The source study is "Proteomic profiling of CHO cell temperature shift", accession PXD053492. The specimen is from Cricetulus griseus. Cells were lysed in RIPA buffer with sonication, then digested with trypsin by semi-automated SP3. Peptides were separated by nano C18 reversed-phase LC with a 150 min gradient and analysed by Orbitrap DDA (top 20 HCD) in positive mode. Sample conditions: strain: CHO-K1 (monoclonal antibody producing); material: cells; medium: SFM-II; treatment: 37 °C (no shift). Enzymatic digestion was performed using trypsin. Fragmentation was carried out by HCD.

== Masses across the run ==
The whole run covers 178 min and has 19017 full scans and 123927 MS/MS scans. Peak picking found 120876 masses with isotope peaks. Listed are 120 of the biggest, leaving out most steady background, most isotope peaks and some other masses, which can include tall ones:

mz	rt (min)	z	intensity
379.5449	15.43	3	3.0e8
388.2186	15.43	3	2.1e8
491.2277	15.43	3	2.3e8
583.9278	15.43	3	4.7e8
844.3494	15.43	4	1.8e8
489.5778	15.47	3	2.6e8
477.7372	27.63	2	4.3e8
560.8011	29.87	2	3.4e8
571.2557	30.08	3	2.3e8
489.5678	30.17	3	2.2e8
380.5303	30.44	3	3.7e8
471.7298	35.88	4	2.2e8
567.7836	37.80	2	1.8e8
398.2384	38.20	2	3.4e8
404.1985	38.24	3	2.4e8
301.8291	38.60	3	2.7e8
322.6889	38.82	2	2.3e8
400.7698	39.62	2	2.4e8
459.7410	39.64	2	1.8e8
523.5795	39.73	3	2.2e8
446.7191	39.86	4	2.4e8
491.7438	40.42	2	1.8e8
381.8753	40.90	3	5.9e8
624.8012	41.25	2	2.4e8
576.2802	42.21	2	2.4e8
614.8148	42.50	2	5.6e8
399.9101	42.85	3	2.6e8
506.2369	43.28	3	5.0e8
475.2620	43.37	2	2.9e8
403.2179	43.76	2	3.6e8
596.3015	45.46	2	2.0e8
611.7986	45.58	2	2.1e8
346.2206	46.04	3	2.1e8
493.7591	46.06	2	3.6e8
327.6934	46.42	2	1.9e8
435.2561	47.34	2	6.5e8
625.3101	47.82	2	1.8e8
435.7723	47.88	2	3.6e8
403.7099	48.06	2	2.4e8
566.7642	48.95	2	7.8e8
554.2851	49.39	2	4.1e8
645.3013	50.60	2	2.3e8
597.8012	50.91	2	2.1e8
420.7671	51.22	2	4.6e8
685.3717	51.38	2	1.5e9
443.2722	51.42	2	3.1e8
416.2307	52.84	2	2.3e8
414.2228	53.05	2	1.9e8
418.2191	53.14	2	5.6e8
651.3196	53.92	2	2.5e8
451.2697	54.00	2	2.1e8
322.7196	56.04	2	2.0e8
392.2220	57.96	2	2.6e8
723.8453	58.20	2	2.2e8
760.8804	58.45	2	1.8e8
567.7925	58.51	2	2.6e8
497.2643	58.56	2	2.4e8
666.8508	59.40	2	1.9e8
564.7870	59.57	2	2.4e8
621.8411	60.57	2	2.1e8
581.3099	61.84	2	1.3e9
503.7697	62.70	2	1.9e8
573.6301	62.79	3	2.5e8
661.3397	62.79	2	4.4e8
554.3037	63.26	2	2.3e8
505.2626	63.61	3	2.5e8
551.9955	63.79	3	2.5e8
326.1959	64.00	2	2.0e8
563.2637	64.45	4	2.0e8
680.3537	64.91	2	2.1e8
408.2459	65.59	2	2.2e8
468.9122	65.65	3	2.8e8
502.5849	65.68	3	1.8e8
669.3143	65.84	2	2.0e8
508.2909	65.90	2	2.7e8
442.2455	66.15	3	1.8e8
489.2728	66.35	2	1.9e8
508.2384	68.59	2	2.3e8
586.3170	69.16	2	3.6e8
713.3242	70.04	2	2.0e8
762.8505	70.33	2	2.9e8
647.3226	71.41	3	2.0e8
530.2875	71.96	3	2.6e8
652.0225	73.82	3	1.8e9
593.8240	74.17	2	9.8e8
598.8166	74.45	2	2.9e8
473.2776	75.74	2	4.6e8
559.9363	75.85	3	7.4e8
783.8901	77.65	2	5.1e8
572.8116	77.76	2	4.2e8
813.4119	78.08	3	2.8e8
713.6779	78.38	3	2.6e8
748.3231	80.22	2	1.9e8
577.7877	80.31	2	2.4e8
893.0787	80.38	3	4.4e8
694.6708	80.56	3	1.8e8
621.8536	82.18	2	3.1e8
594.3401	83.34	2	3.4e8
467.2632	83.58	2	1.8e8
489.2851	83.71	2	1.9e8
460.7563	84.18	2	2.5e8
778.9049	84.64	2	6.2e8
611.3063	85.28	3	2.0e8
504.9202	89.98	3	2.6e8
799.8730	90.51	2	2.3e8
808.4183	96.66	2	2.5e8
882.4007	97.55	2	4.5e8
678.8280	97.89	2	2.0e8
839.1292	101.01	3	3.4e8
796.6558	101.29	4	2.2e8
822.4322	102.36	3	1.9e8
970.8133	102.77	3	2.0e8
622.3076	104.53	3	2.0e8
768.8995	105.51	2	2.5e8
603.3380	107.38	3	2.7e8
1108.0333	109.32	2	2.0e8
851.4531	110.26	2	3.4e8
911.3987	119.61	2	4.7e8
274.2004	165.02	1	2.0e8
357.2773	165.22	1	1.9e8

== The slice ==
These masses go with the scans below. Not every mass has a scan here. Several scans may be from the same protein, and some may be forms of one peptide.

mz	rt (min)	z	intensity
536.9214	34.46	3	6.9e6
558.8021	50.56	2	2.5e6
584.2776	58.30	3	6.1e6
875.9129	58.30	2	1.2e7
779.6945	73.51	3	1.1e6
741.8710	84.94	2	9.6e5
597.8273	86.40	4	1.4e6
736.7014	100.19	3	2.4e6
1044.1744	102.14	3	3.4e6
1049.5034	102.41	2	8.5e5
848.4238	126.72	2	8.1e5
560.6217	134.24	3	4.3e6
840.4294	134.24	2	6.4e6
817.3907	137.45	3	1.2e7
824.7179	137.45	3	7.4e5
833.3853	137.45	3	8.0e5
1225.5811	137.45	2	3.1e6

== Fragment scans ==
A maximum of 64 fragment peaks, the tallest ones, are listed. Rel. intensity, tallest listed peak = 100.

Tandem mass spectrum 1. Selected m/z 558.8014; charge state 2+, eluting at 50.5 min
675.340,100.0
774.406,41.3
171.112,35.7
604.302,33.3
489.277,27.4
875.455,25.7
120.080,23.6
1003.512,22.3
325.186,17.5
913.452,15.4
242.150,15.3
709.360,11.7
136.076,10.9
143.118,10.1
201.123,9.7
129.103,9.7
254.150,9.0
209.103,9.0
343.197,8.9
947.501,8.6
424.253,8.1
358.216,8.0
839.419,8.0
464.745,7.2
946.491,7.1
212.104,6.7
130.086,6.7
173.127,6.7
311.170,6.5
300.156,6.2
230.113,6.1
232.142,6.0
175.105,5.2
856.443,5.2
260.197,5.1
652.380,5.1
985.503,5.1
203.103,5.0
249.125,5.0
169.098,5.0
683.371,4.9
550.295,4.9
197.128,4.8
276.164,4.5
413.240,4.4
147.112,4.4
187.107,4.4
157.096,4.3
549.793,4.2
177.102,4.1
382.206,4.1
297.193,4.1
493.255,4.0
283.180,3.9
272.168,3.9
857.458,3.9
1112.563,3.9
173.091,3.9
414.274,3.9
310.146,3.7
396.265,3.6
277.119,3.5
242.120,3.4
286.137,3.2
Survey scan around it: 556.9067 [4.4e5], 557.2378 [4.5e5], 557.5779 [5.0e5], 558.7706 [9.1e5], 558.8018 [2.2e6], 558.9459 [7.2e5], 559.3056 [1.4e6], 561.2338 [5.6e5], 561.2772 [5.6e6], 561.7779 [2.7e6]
Peaks accounted for: 232.142 y(2), 489.277 y(5), 604.302 y(6), 675.340 y(7), 774.406 y(8), 875.455 y(9), 946.491 y(10), 1003.512 y(11), 171.112 b(2), 242.150 b(3), 343.197 b(4), 464.745 y(10)-H2O^2, 985.503 y(11)-H2O, 493.255 y(11)-H2O^2, 325.186 b(4)-H2O, 424.253 b(5)-H2O, 143.118 a(2), 549.793 prec-H2O^2, 550.295 prec-NH3^2, 173.091 internal-AT, 173.127 internal-TV-CO, 201.123 internal-TV, 212.104 internal-GAT-H2O, 230.113 internal-GAT, 286.137 internal-VAD
Possible identities: {"LGATVADSGIGR": "99%"}
From: non-specific serine/threonine protein kinase (Wnk1, A0A9J7JQZ1)

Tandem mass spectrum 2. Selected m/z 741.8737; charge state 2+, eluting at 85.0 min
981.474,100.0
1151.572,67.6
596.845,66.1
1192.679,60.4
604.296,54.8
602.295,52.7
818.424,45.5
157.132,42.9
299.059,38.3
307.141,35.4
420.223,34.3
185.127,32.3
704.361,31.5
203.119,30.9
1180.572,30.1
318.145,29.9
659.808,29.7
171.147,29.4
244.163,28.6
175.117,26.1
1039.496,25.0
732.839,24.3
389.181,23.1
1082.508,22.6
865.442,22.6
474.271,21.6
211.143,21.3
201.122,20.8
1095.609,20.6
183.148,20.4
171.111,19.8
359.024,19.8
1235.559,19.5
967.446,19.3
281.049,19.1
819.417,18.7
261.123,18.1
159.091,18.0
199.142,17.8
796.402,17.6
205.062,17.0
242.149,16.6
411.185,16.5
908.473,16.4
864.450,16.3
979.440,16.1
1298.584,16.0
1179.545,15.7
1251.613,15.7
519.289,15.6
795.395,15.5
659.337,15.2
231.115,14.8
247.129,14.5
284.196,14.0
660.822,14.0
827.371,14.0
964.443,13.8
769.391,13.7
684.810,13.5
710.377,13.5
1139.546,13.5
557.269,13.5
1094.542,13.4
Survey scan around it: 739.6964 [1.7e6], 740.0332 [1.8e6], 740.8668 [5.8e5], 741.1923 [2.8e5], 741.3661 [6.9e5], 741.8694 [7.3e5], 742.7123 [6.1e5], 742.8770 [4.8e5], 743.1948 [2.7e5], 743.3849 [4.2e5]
Peaks accounted for: 307.141 y(2), 420.223 y(3), 519.289 y(4), 704.361 y(6), 981.474 y(8), 1094.542 y(9), 1151.572 y(10), 185.127 b(2), 389.181 b(4), 964.443 b(9), 157.132 a(2), 318.145 internal-LM[Oxidation]G
Possible identities: {"ALM[Oxidation]GLYNGQVLC[Carbamidomethyl]K": "99%"}
From: Trifunctional enzyme subunit alpha, mitochondrial (Hadha, G3GXQ3)

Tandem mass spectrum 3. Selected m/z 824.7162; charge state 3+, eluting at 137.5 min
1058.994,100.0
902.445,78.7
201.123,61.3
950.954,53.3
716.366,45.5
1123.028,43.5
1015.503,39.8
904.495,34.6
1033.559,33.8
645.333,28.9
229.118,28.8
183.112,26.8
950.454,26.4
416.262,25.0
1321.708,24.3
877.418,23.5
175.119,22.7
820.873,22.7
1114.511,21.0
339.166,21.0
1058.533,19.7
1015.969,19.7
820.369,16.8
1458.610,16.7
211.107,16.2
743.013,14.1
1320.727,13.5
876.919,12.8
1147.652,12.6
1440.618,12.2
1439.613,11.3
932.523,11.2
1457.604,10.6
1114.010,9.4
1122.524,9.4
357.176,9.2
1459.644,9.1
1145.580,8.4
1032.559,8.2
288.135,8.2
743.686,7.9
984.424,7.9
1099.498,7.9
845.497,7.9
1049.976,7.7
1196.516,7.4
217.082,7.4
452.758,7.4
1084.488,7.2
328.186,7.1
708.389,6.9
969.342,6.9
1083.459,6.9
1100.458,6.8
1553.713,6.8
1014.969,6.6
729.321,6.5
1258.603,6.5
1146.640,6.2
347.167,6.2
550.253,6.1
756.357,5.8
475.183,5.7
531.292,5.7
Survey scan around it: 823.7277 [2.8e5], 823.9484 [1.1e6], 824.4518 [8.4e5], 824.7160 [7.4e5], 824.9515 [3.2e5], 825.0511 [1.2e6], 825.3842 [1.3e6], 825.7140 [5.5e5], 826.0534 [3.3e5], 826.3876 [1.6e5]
Peaks accounted for: 175.119 y(1), 416.262 y(3), 531.292 y(4), 645.333 y(5), 716.366 y(6), 902.445 y(7), 1258.603 y(10), 820.369 y(13)^2, 876.919 y(14)^2, 950.454 y(15)^2, 1014.969 y(16)^2, 1122.524 y(18)^2, 229.118 b(2), 357.176 b(3), 984.424 b(8), 1457.604 b(12), 1049.976 y(17)-NH3^2, 1114.010 y(18)-NH3^2, 211.107 b(2)-H2O, 339.166 b(3)-H2O, 1196.516 b(10)-H2O, 1439.613 b(12)-H2O, 1440.618 b(12)-NH3, 201.123 a(2), 217.082 internal-SE, 820.873 y(13)^2 13C, 877.418 y(14)^2 13C, 950.954 y(15)^2 13C, 1114.511 y(18)-NH3^2 13C, 1458.610 b(12) 13C
Possible identities: {"EVQSEFIEVMNEIWANDQIR with a sodium ion in place of a proton (+21.982 Da); the site is not settled": "90%"}
From: Trifunctional enzyme subunit alpha, mitochondrial (Hadha, G3GXQ3)

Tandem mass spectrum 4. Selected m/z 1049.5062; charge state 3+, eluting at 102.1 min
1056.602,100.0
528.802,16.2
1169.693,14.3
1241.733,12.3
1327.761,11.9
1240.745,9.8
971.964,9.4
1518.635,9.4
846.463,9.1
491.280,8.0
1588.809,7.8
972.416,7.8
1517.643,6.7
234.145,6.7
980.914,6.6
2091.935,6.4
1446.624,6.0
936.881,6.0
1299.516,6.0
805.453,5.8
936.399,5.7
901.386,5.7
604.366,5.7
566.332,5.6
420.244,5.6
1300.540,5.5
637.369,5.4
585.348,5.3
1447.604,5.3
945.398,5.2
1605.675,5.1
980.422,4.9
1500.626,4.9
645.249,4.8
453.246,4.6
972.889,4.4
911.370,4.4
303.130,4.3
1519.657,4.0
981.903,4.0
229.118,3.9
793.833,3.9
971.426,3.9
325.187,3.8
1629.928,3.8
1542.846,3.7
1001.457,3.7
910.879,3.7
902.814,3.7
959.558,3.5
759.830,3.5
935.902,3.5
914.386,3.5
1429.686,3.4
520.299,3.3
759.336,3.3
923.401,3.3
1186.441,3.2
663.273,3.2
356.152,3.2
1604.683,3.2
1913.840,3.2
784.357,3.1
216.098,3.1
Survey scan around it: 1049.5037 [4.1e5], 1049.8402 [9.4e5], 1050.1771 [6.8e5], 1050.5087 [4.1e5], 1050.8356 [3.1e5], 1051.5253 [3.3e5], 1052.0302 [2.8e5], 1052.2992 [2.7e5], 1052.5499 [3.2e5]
Peaks accounted for: 234.145 y(2), 420.244 y(4), 491.280 y(5), 604.366 y(6), 846.463 y(8), 959.558 y(9), 1056.602 y(10), 528.802 y(10)^2, 1169.693 y(11), 585.348 y(11)^2, 1240.745 y(12), 1327.761 y(13), 1542.846 y(15), 229.118 b(2), 663.273 b(6), 1186.441 b(10), 1299.516 b(11), 1446.624 b(12), 1517.643 b(13), 759.336 b(13)^2, 1604.683 b(14), 520.299 y(10)-NH3^2, 645.249 b(6)-H2O, 793.833 b(14)-H2O^2, 901.386 b(16)-H2O^2, 945.398 b(17)-NH3^2, 1913.840 b(18)-CH4SO, 980.422 b(18)-H2O^2, 980.914 b(18)-NH3^2, 216.098 internal-NT, 303.130 internal-SNT, 325.187 internal-PIN, 453.246 internal-PINQ, 566.332 internal-PINQI, 637.369 internal-PINQIA, 1518.635 b(13) 13C, 1605.675 b(14) 13C
Possible identities: {"EVEGM[Oxidation]TPEHC[Carbamidomethyl]IFASNTSALPINQIASVSK": "99%"}
From: Trifunctional enzyme subunit alpha, mitochondrial (Hadha, G3GXQ3)

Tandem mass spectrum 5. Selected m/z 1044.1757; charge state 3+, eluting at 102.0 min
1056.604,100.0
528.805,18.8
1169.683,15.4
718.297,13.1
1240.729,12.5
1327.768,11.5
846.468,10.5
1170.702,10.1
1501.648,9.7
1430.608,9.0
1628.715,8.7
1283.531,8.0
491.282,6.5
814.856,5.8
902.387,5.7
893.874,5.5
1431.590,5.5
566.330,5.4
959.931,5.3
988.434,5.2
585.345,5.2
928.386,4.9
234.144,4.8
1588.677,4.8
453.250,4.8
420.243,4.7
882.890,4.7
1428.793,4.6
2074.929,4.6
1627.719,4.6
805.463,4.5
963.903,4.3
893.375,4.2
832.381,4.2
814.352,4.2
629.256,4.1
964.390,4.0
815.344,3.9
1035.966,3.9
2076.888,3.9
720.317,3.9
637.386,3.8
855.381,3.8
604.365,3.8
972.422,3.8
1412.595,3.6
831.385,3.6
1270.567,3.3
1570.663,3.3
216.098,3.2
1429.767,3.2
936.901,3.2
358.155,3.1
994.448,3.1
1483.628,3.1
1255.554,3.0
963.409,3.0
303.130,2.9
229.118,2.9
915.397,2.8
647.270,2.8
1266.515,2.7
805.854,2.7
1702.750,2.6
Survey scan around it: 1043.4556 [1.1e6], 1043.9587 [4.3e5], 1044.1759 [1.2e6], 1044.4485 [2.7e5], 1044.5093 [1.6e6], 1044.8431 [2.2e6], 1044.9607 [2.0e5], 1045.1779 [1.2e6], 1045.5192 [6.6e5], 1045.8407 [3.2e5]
Against scan 4, the neutral mass is about 15.99 Da lighter. Recurring here: scan 4's y(6), y(8), y(10), y(10)^2, y(11), y(11)^2, y(12) and y(13). Shifted by that mass: scan 4's b(6) to 647.270, b(11) to 1283.531, b(12) to 1430.608, b(13) to 1501.648, b(14) to 1588.677.
Peaks accounted for: 234.144 y(2), 420.243 y(4), 491.282 y(5), 604.365 y(6), 846.468 y(8), 1056.604 y(10), 528.805 y(10)^2, 1169.683 y(11), 585.345 y(11)^2, 1240.729 y(12), 1327.768 y(13), 1428.793 y(14), 229.118 b(2), 358.155 b(3), 647.270 b(6), 1283.531 b(11), 1430.608 b(12), 1501.648 b(13), 1588.677 b(14), 902.387 b(16)^2, 2074.929 b(19), 629.256 b(6)-H2O, 1412.595 b(12)-H2O, 1483.628 b(13)-H2O, 1570.663 b(14)-H2O, 893.375 b(16)-H2O^2, 893.874 b(16)-NH3^2, 936.901 b(17)-H2O^2, 972.422 b(18)-H2O^2, 1255.554 b(23)-NH3^2, 216.098 internal-NT, 303.130 internal-SNT, 566.330 internal-PINQI
Possible identities: {"EVEGMTPEHC[Carbamidomethyl]IFASNTSALPINQIASVSK": "99%"}
From: Trifunctional enzyme subunit alpha, mitochondrial (Hadha, G3GXQ3)
Looks chimeric with: ELSEPMEFQYLPDTDDR (2+), giving 718.297 y(6), 831.385 y(7), 963.409 b(8), 994.448 y(8)

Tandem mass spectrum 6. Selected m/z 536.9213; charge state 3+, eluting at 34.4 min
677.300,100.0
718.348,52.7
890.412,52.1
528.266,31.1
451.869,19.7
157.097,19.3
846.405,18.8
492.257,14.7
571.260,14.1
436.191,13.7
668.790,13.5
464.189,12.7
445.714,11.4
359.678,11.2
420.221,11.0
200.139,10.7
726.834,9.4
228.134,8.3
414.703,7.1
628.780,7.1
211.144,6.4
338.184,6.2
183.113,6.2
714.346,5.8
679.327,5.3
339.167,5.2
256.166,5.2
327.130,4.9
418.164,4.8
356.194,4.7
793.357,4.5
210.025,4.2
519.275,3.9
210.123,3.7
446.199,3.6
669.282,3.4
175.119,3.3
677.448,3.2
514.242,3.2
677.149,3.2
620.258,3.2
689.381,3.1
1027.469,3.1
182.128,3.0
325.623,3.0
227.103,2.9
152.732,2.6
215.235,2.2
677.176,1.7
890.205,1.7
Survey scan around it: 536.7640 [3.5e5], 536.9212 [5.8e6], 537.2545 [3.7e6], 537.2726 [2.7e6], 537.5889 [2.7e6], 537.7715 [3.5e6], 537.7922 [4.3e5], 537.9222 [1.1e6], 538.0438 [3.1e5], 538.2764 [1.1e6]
Peaks accounted for: 175.119 y(1), 420.221 y(4), 679.327 y(6), 793.357 y(7), 890.412 y(8), 445.714 y(8)^2, 1027.469 y(9), 514.242 y(9)^2, 571.260 y(10)^2, 628.780 y(11)^2, 677.300 y(12)^2, 451.869 y(12)^3, 726.834 y(13)^2, 157.097 b(2), 256.166 b(3), 620.258 y(11)-NH3^2, 668.790 y(12)-NH3^2, 327.130 internal-PDN, 464.189 internal-PDNH
Possible identities: {"GVVPDNHPNC[Carbamidomethyl]VSSAR": "99%"}
From: 2-hydroxyacyl-CoA lyase (Hacl1, A0A8C2N1A3)

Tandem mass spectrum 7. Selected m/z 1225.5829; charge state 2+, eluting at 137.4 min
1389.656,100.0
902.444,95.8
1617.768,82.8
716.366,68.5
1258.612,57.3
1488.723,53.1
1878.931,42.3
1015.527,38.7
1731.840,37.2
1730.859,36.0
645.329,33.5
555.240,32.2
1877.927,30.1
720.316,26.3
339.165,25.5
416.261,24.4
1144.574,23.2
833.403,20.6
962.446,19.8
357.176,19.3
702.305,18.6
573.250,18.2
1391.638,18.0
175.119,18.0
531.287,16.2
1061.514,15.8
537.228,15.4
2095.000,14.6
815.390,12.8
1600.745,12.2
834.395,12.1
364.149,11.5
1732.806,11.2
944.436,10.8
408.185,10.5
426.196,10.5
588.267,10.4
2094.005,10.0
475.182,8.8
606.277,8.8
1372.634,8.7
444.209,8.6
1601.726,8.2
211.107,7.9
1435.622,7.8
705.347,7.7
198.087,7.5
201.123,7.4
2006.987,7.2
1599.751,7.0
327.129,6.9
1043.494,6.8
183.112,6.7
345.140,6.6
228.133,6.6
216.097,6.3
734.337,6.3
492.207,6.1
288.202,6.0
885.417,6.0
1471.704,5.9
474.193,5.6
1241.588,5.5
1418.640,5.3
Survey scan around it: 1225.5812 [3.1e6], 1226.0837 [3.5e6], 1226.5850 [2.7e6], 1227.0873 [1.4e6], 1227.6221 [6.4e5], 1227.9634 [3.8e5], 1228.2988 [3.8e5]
Relative to scan 3, the neutral mass is about 21.98 Da lighter. The peaks in common include scan 3's b(3), y(1), y(3), y(4), y(5), y(6), y(7) and y(10). Moved by the same mass: that scan's b(8) to 962.446.
Peaks accounted for: 175.119 y(1), 288.202 y(2), 416.261 y(3), 531.287 y(4), 645.329 y(5), 716.366 y(6), 902.444 y(7), 1015.527 y(8), 1144.574 y(9), 1258.612 y(10), 1389.656 y(11), 1488.723 y(12), 1617.768 y(13), 1730.859 y(14), 1877.927 y(15), 2094.005 y(17), 357.176 b(3), 444.209 b(4), 573.250 b(5), 720.316 b(6), 833.403 b(7), 962.446 b(8), 1061.514 b(9), 885.417 y(7)-NH3, 1241.588 y(10)-NH3, 1372.634 y(11)-NH3, 1471.704 y(12)-NH3, 1599.751 y(13)-H2O, 1600.745 y(13)-NH3, 211.107 b(2)-H2O, 339.165 b(3)-H2O, 426.196 b(4)-H2O, 555.240 b(5)-H2O, 702.305 b(6)-H2O, 815.390 b(7)-H2O, 944.436 b(8)-H2O, 1043.494 b(9)-H2O, 201.123 a(2), 198.087 internal-QS-H2O, 216.097 internal-QS, 228.133 internal-VQ, 327.129 internal-QSE-H2O, 345.140 internal-QSE, 364.149 internal-SEF, 492.207 internal-QSEF, 1878.931 y(15) 13C, 2095.000 y(17) 13C
Possible identities: {"EVQSEFIEVMNEIWANDQIR": "99%"}
From: Trifunctional enzyme subunit alpha, mitochondrial (Hadha, G3GXQ3)

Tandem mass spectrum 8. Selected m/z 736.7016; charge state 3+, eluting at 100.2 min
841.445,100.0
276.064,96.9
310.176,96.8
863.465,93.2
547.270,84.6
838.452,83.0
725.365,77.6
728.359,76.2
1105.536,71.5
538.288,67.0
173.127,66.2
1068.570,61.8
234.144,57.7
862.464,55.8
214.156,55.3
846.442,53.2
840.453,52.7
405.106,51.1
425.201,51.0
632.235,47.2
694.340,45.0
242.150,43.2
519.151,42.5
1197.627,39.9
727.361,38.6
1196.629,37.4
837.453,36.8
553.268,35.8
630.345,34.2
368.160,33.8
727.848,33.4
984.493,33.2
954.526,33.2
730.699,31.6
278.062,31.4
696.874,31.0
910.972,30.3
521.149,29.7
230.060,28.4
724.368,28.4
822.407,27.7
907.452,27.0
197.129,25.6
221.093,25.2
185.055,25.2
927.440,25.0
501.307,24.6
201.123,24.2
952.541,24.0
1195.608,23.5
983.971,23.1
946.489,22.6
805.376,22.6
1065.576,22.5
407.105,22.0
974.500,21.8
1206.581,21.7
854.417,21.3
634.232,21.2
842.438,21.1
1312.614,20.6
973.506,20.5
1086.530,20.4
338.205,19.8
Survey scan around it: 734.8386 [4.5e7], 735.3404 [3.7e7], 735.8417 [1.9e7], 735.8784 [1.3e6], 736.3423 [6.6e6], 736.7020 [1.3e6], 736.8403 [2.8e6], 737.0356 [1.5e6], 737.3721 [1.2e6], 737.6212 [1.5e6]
Peaks accounted for: 234.144 y(2), 547.270 y(5), 694.340 y(6), 822.407 y(7), 1105.536 y(9), 553.268 y(9)^2, 1206.581 y(10), 725.365 y(12)^2, 927.440 y(15)^2, 983.971 y(16)^2, 242.150 b(2), 805.376 y(7)-NH3, 854.417 y(14)-NH3^2, 338.205 b(3)-NH3, 1086.530 b(9)-NH3, 214.156 a(2), 730.699 prec-H2O^3
Possible identities: {"QLLEQFDKTPWQFPTDSK": "99%"}
From: 2-hydroxyacyl-CoA lyase (Hacl1, A0A8C2N1A3)

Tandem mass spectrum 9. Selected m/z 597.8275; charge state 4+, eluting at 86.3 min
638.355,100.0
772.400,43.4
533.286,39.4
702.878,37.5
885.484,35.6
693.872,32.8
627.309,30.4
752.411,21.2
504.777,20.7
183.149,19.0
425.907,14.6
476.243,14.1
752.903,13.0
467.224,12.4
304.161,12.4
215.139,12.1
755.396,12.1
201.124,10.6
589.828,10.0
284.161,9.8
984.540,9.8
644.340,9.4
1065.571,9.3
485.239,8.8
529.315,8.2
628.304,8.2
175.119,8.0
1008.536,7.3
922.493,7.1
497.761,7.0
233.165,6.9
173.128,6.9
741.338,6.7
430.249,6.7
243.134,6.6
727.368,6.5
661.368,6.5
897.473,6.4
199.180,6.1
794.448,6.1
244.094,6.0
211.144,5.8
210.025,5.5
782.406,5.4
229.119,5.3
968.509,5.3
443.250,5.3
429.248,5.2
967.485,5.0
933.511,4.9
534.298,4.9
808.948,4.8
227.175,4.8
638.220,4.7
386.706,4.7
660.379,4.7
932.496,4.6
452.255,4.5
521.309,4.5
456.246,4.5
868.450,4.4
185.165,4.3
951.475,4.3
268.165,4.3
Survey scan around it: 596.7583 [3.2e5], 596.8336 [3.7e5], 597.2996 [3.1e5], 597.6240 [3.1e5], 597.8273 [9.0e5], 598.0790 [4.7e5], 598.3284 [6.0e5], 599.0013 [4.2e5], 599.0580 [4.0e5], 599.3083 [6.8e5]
Peaks accounted for: 175.119 y(1), 304.161 y(2), 627.309 y(5), 755.396 y(6), 456.246 y(8)^2, 1008.536 y(9), 504.777 y(9)^2, 1065.571 y(10), 533.286 y(10)^2, 589.828 y(11)^2, 638.355 y(12)^2, 425.907 y(12)^3, 702.878 y(13)^2, 752.411 y(14)^2, 808.948 y(15)^2, 430.249 b(4), 529.315 b(5), 644.340 b(6), 772.400 b(7), 386.706 b(7)^2, 885.484 b(8), 443.250 b(8)^2, 984.540 b(9), 693.872 y(13)-H2O^2, 868.450 b(8)-NH3, 183.149 internal-PL-CO, 201.124 internal-VE-CO, 211.144 internal-PL, 229.119 internal-VE, 244.094 internal-DQ, 268.165 internal-PLG, 521.309 internal-PLGPGV
Possible identities: {"KMGLVDQLVEPLGPGVKPPEER": "99%"}
From: Trifunctional enzyme subunit alpha, mitochondrial (Hadha, G3GXQ3)

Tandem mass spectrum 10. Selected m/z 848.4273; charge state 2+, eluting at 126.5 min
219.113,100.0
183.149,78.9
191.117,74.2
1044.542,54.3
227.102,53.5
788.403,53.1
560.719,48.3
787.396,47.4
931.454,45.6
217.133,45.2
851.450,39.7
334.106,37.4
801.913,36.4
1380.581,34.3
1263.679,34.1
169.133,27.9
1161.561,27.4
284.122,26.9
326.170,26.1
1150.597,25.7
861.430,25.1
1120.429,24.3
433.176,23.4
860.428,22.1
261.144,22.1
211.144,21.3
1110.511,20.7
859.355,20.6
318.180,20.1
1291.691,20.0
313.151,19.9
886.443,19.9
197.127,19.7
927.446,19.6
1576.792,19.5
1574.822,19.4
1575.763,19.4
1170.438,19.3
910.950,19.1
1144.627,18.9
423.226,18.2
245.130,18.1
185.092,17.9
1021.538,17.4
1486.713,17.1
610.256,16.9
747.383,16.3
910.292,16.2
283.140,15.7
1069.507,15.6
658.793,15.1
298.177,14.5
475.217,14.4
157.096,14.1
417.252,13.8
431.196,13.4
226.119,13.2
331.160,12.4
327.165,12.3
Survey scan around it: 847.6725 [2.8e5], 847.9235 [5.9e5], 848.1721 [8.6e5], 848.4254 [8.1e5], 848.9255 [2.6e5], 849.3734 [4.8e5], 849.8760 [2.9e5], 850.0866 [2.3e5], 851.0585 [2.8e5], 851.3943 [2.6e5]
Peaks accounted for: 851.450 y(7), 1150.597 y(10), 1263.679 y(11), 334.106 b(3), 433.176 b(4)
Possible identities: {"ADM[Oxidation]VIEAVFEDLTVK": "90%"}
From: Trifunctional enzyme subunit alpha, mitochondrial (Hadha, G3GXQ3)

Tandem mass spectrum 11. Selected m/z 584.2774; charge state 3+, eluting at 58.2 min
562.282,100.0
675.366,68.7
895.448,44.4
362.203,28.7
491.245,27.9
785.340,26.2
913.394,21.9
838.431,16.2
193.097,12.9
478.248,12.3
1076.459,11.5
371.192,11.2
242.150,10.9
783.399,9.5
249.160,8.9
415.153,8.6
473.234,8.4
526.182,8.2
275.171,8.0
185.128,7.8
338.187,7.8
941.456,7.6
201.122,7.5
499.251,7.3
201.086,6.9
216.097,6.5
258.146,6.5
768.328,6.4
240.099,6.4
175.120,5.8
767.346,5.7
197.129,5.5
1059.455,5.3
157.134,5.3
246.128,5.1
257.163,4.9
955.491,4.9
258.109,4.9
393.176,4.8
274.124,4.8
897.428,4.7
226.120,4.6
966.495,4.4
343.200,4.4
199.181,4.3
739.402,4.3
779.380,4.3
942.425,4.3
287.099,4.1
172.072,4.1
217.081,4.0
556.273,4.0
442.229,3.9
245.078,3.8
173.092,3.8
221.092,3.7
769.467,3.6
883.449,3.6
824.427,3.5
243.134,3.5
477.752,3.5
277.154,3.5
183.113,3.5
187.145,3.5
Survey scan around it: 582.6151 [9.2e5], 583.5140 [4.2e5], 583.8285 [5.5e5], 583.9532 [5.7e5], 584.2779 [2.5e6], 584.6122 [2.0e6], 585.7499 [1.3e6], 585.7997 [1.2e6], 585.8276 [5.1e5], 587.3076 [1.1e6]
Peaks accounted for: 275.171 y(2), 362.203 y(3), 491.245 y(4), 246.128 y(4)^2, 562.282 y(5), 675.366 y(6), 338.187 y(6)^2, 838.431 y(7), 895.448 y(8), 966.495 y(9), 242.150 b(3), 371.192 b(4), 499.251 b(5), 556.273 b(6), 785.340 b(8), 913.394 b(10), 1076.459 b(11), 257.163 y(2)-H2O, 258.146 y(2)-NH3, 173.092 y(3)-NH3^2, 473.234 y(4)-H2O, 343.200 a(4), 157.134 internal-LA-CO, 172.072 internal-GN, 185.128 internal-LA, 193.097 internal-GY-CO, 201.086 internal-AE, 216.097 internal-SQ, 217.081 internal-ES, 221.092 internal-GY, 240.099 internal-EQ-H2O, 243.134 internal-LE, 249.160 internal-YL-CO, 258.109 internal-EQ, 277.154 internal-YL, 287.099 internal-GND
Possible identities: {"AGLEQGNDAGYLAESQK": "99%"}
From: Trifunctional enzyme subunit alpha, mitochondrial (Hadha, G3GXQ3)

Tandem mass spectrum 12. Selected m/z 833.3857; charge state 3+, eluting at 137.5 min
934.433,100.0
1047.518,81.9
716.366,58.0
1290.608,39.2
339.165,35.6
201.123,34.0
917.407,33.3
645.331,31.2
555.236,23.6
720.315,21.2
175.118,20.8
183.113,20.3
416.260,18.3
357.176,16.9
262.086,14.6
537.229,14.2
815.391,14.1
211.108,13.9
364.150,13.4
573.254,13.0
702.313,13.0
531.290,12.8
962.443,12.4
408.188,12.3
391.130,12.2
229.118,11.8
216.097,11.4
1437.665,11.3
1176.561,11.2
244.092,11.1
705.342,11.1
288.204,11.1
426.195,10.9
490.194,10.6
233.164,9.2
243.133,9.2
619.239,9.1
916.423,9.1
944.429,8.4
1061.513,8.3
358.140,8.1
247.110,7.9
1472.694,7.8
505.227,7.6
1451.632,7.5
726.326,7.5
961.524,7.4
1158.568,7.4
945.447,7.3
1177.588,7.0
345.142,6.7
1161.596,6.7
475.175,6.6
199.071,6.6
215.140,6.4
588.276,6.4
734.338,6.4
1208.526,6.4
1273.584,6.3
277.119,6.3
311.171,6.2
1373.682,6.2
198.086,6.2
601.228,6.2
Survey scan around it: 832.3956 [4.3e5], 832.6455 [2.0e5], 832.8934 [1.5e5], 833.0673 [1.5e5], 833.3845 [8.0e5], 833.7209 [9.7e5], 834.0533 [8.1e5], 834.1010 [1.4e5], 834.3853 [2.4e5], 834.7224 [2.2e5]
Compared with scan 7, the neutral mass is about 47.98 Da heavier. The peaks in common include scan 7's b(8), b(9), y(1), y(2), y(3), y(4), y(5) and y(6).
Peaks accounted for: 175.118 y(1), 288.204 y(2), 416.260 y(3), 531.290 y(4), 645.331 y(5), 716.366 y(6), 934.433 y(7), 1047.518 y(8), 1176.561 y(9), 1290.608 y(10), 229.118 b(2), 357.176 b(3), 573.254 b(5), 720.315 b(6), 962.443 b(8), 1061.513 b(9), 1451.632 b(12), 916.423 y(7)-H2O, 917.407 y(7)-NH3, 1273.584 y(10)-NH3, 211.108 b(2)-H2O, 339.165 b(3)-H2O, 426.195 b(4)-H2O, 555.236 b(5)-H2O, 702.313 b(6)-H2O, 815.391 b(7)-H2O, 944.429 b(8)-H2O, 201.123 a(2), 198.086 internal-QS-H2O, 215.140 internal-IE-CO, 216.097 internal-QS, 243.133 internal-IE, 244.092 internal-NE, 247.110 internal-VM[Oxidation], 262.086 internal-M[Oxidation]N, 277.119 internal-EF, 345.142 internal-QSE, 364.150 internal-SEF, 391.130 internal-M[Oxidation]NE, 490.194 internal-EVM[Oxidation]N
Possible identities: {"EVQSEFIEVM[Oxidation]NEIW[Dioxidation]ANDQIR": "90%"}
From: Trifunctional enzyme subunit alpha, mitochondrial (Hadha, G3GXQ3)

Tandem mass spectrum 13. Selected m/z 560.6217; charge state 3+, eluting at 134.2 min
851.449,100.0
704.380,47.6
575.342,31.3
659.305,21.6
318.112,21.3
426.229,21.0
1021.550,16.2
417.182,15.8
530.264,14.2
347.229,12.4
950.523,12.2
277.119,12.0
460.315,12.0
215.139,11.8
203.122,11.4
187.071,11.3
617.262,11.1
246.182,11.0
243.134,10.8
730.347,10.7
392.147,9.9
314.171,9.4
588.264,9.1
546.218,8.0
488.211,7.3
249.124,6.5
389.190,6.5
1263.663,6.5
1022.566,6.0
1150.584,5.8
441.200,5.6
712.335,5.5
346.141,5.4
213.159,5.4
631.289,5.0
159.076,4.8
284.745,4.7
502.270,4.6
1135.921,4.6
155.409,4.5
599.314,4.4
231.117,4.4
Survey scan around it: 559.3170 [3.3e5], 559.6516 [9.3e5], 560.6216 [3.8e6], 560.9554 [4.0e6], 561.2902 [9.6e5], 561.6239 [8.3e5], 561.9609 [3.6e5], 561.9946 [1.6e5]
Relative to scan 10, the neutral mass is about 16.00 Da lighter. The peaks in common include scan 10's y(7), y(10) and y(11). Shifted by that mass: scan 10's b(3) to 318.112, b(4) to 417.182.
Peaks accounted for: 246.182 y(2), 347.229 y(3), 460.315 y(4), 575.342 y(5), 704.380 y(6), 851.449 y(7), 426.229 y(7)^2, 950.523 y(8), 1021.550 y(9), 1150.584 y(10), 1263.663 y(11), 187.071 b(2), 318.112 b(3), 417.182 b(4), 530.264 b(5), 659.305 b(6), 730.347 b(7), 502.270 y(9)-H2O^2, 712.335 b(7)-H2O, 159.076 a(2), 203.122 internal-MV-CO, 213.159 internal-VI, 215.139 internal-LT, 231.117 internal-MV, 243.134 internal-IE, 249.124 internal-FE-CO, 277.119 internal-FE, 314.171 internal-IEA, 346.141 internal-DMV, 392.147 internal-FED
Possible identities: {"ADMVIEAVFEDLTVK": "99%"}
From: Trifunctional enzyme subunit alpha, mitochondrial (Hadha, G3GXQ3)

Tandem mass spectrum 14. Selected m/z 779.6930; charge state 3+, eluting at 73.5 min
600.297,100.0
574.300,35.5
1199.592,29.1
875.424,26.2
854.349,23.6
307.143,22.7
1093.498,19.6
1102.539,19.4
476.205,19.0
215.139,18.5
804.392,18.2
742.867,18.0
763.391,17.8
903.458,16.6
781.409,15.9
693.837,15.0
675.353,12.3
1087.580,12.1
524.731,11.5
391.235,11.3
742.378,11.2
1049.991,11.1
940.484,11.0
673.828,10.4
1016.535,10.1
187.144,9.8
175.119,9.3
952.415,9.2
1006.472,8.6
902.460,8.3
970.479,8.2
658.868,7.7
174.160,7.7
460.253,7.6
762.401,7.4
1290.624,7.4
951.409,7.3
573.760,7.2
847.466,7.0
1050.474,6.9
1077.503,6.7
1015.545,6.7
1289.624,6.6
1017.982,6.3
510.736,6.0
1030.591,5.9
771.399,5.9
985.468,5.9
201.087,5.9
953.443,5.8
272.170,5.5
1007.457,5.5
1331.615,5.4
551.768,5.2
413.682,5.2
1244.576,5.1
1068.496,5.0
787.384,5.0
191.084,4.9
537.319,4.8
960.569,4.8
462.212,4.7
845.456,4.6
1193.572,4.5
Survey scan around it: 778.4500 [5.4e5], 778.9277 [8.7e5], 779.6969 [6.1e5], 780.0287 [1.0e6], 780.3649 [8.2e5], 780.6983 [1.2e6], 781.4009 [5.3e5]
Peaks accounted for: 307.143 y(2), 574.300 y(5), 675.353 y(6), 804.392 y(7), 875.424 y(8), 1006.472 y(9), 1093.498 y(10), 1289.624 y(12), 693.837 y(13)^2, 742.378 y(14)^2, 854.349 b(6), 951.409 b(7), 476.205 b(7)^2, 524.731 b(8)^2, 1244.576 b(10), 1331.615 b(11), 1007.457 b(18)-NH3^2, 391.235 internal-PPPV, 1290.624 y(12) 13C
Possible identities: {"YKEC[Carbamidomethyl]C[Carbamidomethyl]LPPPVSMAETPAVC[Carbamidomethyl]K": "99%"}
From: 2-hydroxyacyl-CoA lyase (Hacl1, A0A8C2N1A3)

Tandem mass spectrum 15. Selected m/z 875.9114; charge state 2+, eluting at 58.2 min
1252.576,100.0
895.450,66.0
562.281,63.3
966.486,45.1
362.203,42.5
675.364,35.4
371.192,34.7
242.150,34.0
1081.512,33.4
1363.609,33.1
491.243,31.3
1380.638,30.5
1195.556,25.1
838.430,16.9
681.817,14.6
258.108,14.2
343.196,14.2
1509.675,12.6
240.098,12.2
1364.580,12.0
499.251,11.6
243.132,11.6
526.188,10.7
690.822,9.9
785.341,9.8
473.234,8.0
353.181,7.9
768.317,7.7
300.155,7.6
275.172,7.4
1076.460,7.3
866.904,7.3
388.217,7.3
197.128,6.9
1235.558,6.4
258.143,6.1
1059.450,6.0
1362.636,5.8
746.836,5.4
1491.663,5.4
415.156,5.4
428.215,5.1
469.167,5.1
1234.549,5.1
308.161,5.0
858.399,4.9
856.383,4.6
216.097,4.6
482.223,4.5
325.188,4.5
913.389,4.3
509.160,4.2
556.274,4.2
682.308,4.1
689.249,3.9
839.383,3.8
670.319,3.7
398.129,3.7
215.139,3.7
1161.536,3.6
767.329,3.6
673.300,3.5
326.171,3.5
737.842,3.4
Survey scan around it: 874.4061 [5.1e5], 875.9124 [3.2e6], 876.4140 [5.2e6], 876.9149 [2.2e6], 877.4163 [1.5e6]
The same neutral mass as scan 11, at another charge and at about the same time. Recurring here: that scan's y(2), y(3), y(4), y(5), y(6), y(7), y(8) and y(9).
Peaks accounted for: 275.172 y(2), 362.203 y(3), 491.243 y(4), 562.281 y(5), 675.364 y(6), 838.430 y(7), 895.450 y(8), 966.486 y(9), 1081.512 y(10), 1195.556 y(11), 1252.576 y(12), 1380.638 y(13), 690.822 y(13)^2, 1509.675 y(14), 242.150 b(3), 371.192 b(4), 499.251 b(5), 556.274 b(6), 670.319 b(7), 785.341 b(8), 856.383 b(9), 913.389 b(10), 1076.460 b(11), 258.143 y(2)-NH3, 473.234 y(4)-H2O, 1235.558 y(12)-NH3, 1362.636 y(13)-H2O, 1363.609 y(13)-NH3, 681.817 y(13)-H2O^2, 682.308 y(13)-NH3^2, 1491.663 y(14)-H2O, 746.836 y(14)-NH3^2, 353.181 b(4)-H2O, 482.223 b(5)-NH3, 767.329 b(8)-H2O, 768.317 b(8)-NH3, 343.196 a(4), 866.904 prec-H2O^2, 215.139 internal-LE-CO, 216.097 internal-SQ, 240.098 internal-EQ-H2O, 243.132 internal-LE, 258.108 internal-EQ, 300.155 internal-GLE, 415.156 internal-QGND, 428.215 internal-GLEQ
Possible identities: {"AGLEQGNDAGYLAESQK": "99%"}
From: Trifunctional enzyme subunit alpha, mitochondrial (Hadha, G3GXQ3)

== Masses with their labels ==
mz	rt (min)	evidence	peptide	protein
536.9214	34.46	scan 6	GVVPDNHPNC[Carbamidomethyl]VSSAR	Hacl1
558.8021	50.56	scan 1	LGATVADSGIGR	Wnk1
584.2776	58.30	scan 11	AGLEQGNDAGYLAESQK	Hadha
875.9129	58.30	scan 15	AGLEQGNDAGYLAESQK	Hadha
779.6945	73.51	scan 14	YKEC[Carbamidomethyl]C[Carbamidomethyl]LPPPVSMAETPAVC[Carbamidomethyl]K	Hacl1
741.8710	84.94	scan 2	ALM[Oxidation]GLYNGQVLC[Carbamidomethyl]K	Hadha
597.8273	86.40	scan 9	KMGLVDQLVEPLGPGVKPPEER	Hadha
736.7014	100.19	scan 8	QLLEQFDKTPWQFPTDSK	Hacl1
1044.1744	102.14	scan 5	EVEGMTPEHC[Carbamidomethyl]IFASNTSALPINQIASVSK	Hadha
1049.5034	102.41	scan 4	EVEGM[Oxidation]TPEHC[Carbamidomethyl]IFASNTSALPINQIASVSK	Hadha
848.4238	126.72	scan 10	ADM[Oxidation]VIEAVFEDLTVK	Hadha
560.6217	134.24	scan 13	ADMVIEAVFEDLTVK	Hadha
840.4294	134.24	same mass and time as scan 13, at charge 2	ADMVIEAVFEDLTVK	Hadha
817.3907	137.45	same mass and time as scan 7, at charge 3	EVQSEFIEVMNEIWANDQIR	Hadha
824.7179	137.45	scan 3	EVQSEFIEVMNEIWANDQIR plus a sodium ion in place of a proton (+21.982 Da), site not determined	Hadha
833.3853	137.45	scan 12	EVQSEFIEVM[Oxidation]NEIW[Dioxidation]ANDQIR	Hadha
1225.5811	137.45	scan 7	EVQSEFIEVMNEIWANDQIR	Hadha

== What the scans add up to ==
- Scans 2, 3, 4, 5, 7, 9, 10, 11, 12, 13 and 15: 6 peptides of Trifunctional enzyme subunit alpha, mitochondrial (Hadha, G3GXQ3). These scans cover residues 67-86, 214-235, 310-326, 338-350, 441-455 and 461-489 of its 763 residues.
- Scans 6, 8 and 14: 3 peptides of 2-hydroxyacyl-CoA lyase (Hacl1, A0A8C2N1A3). These scans cover residues 156-175, 222-236 and 301-318 of its 548 residues.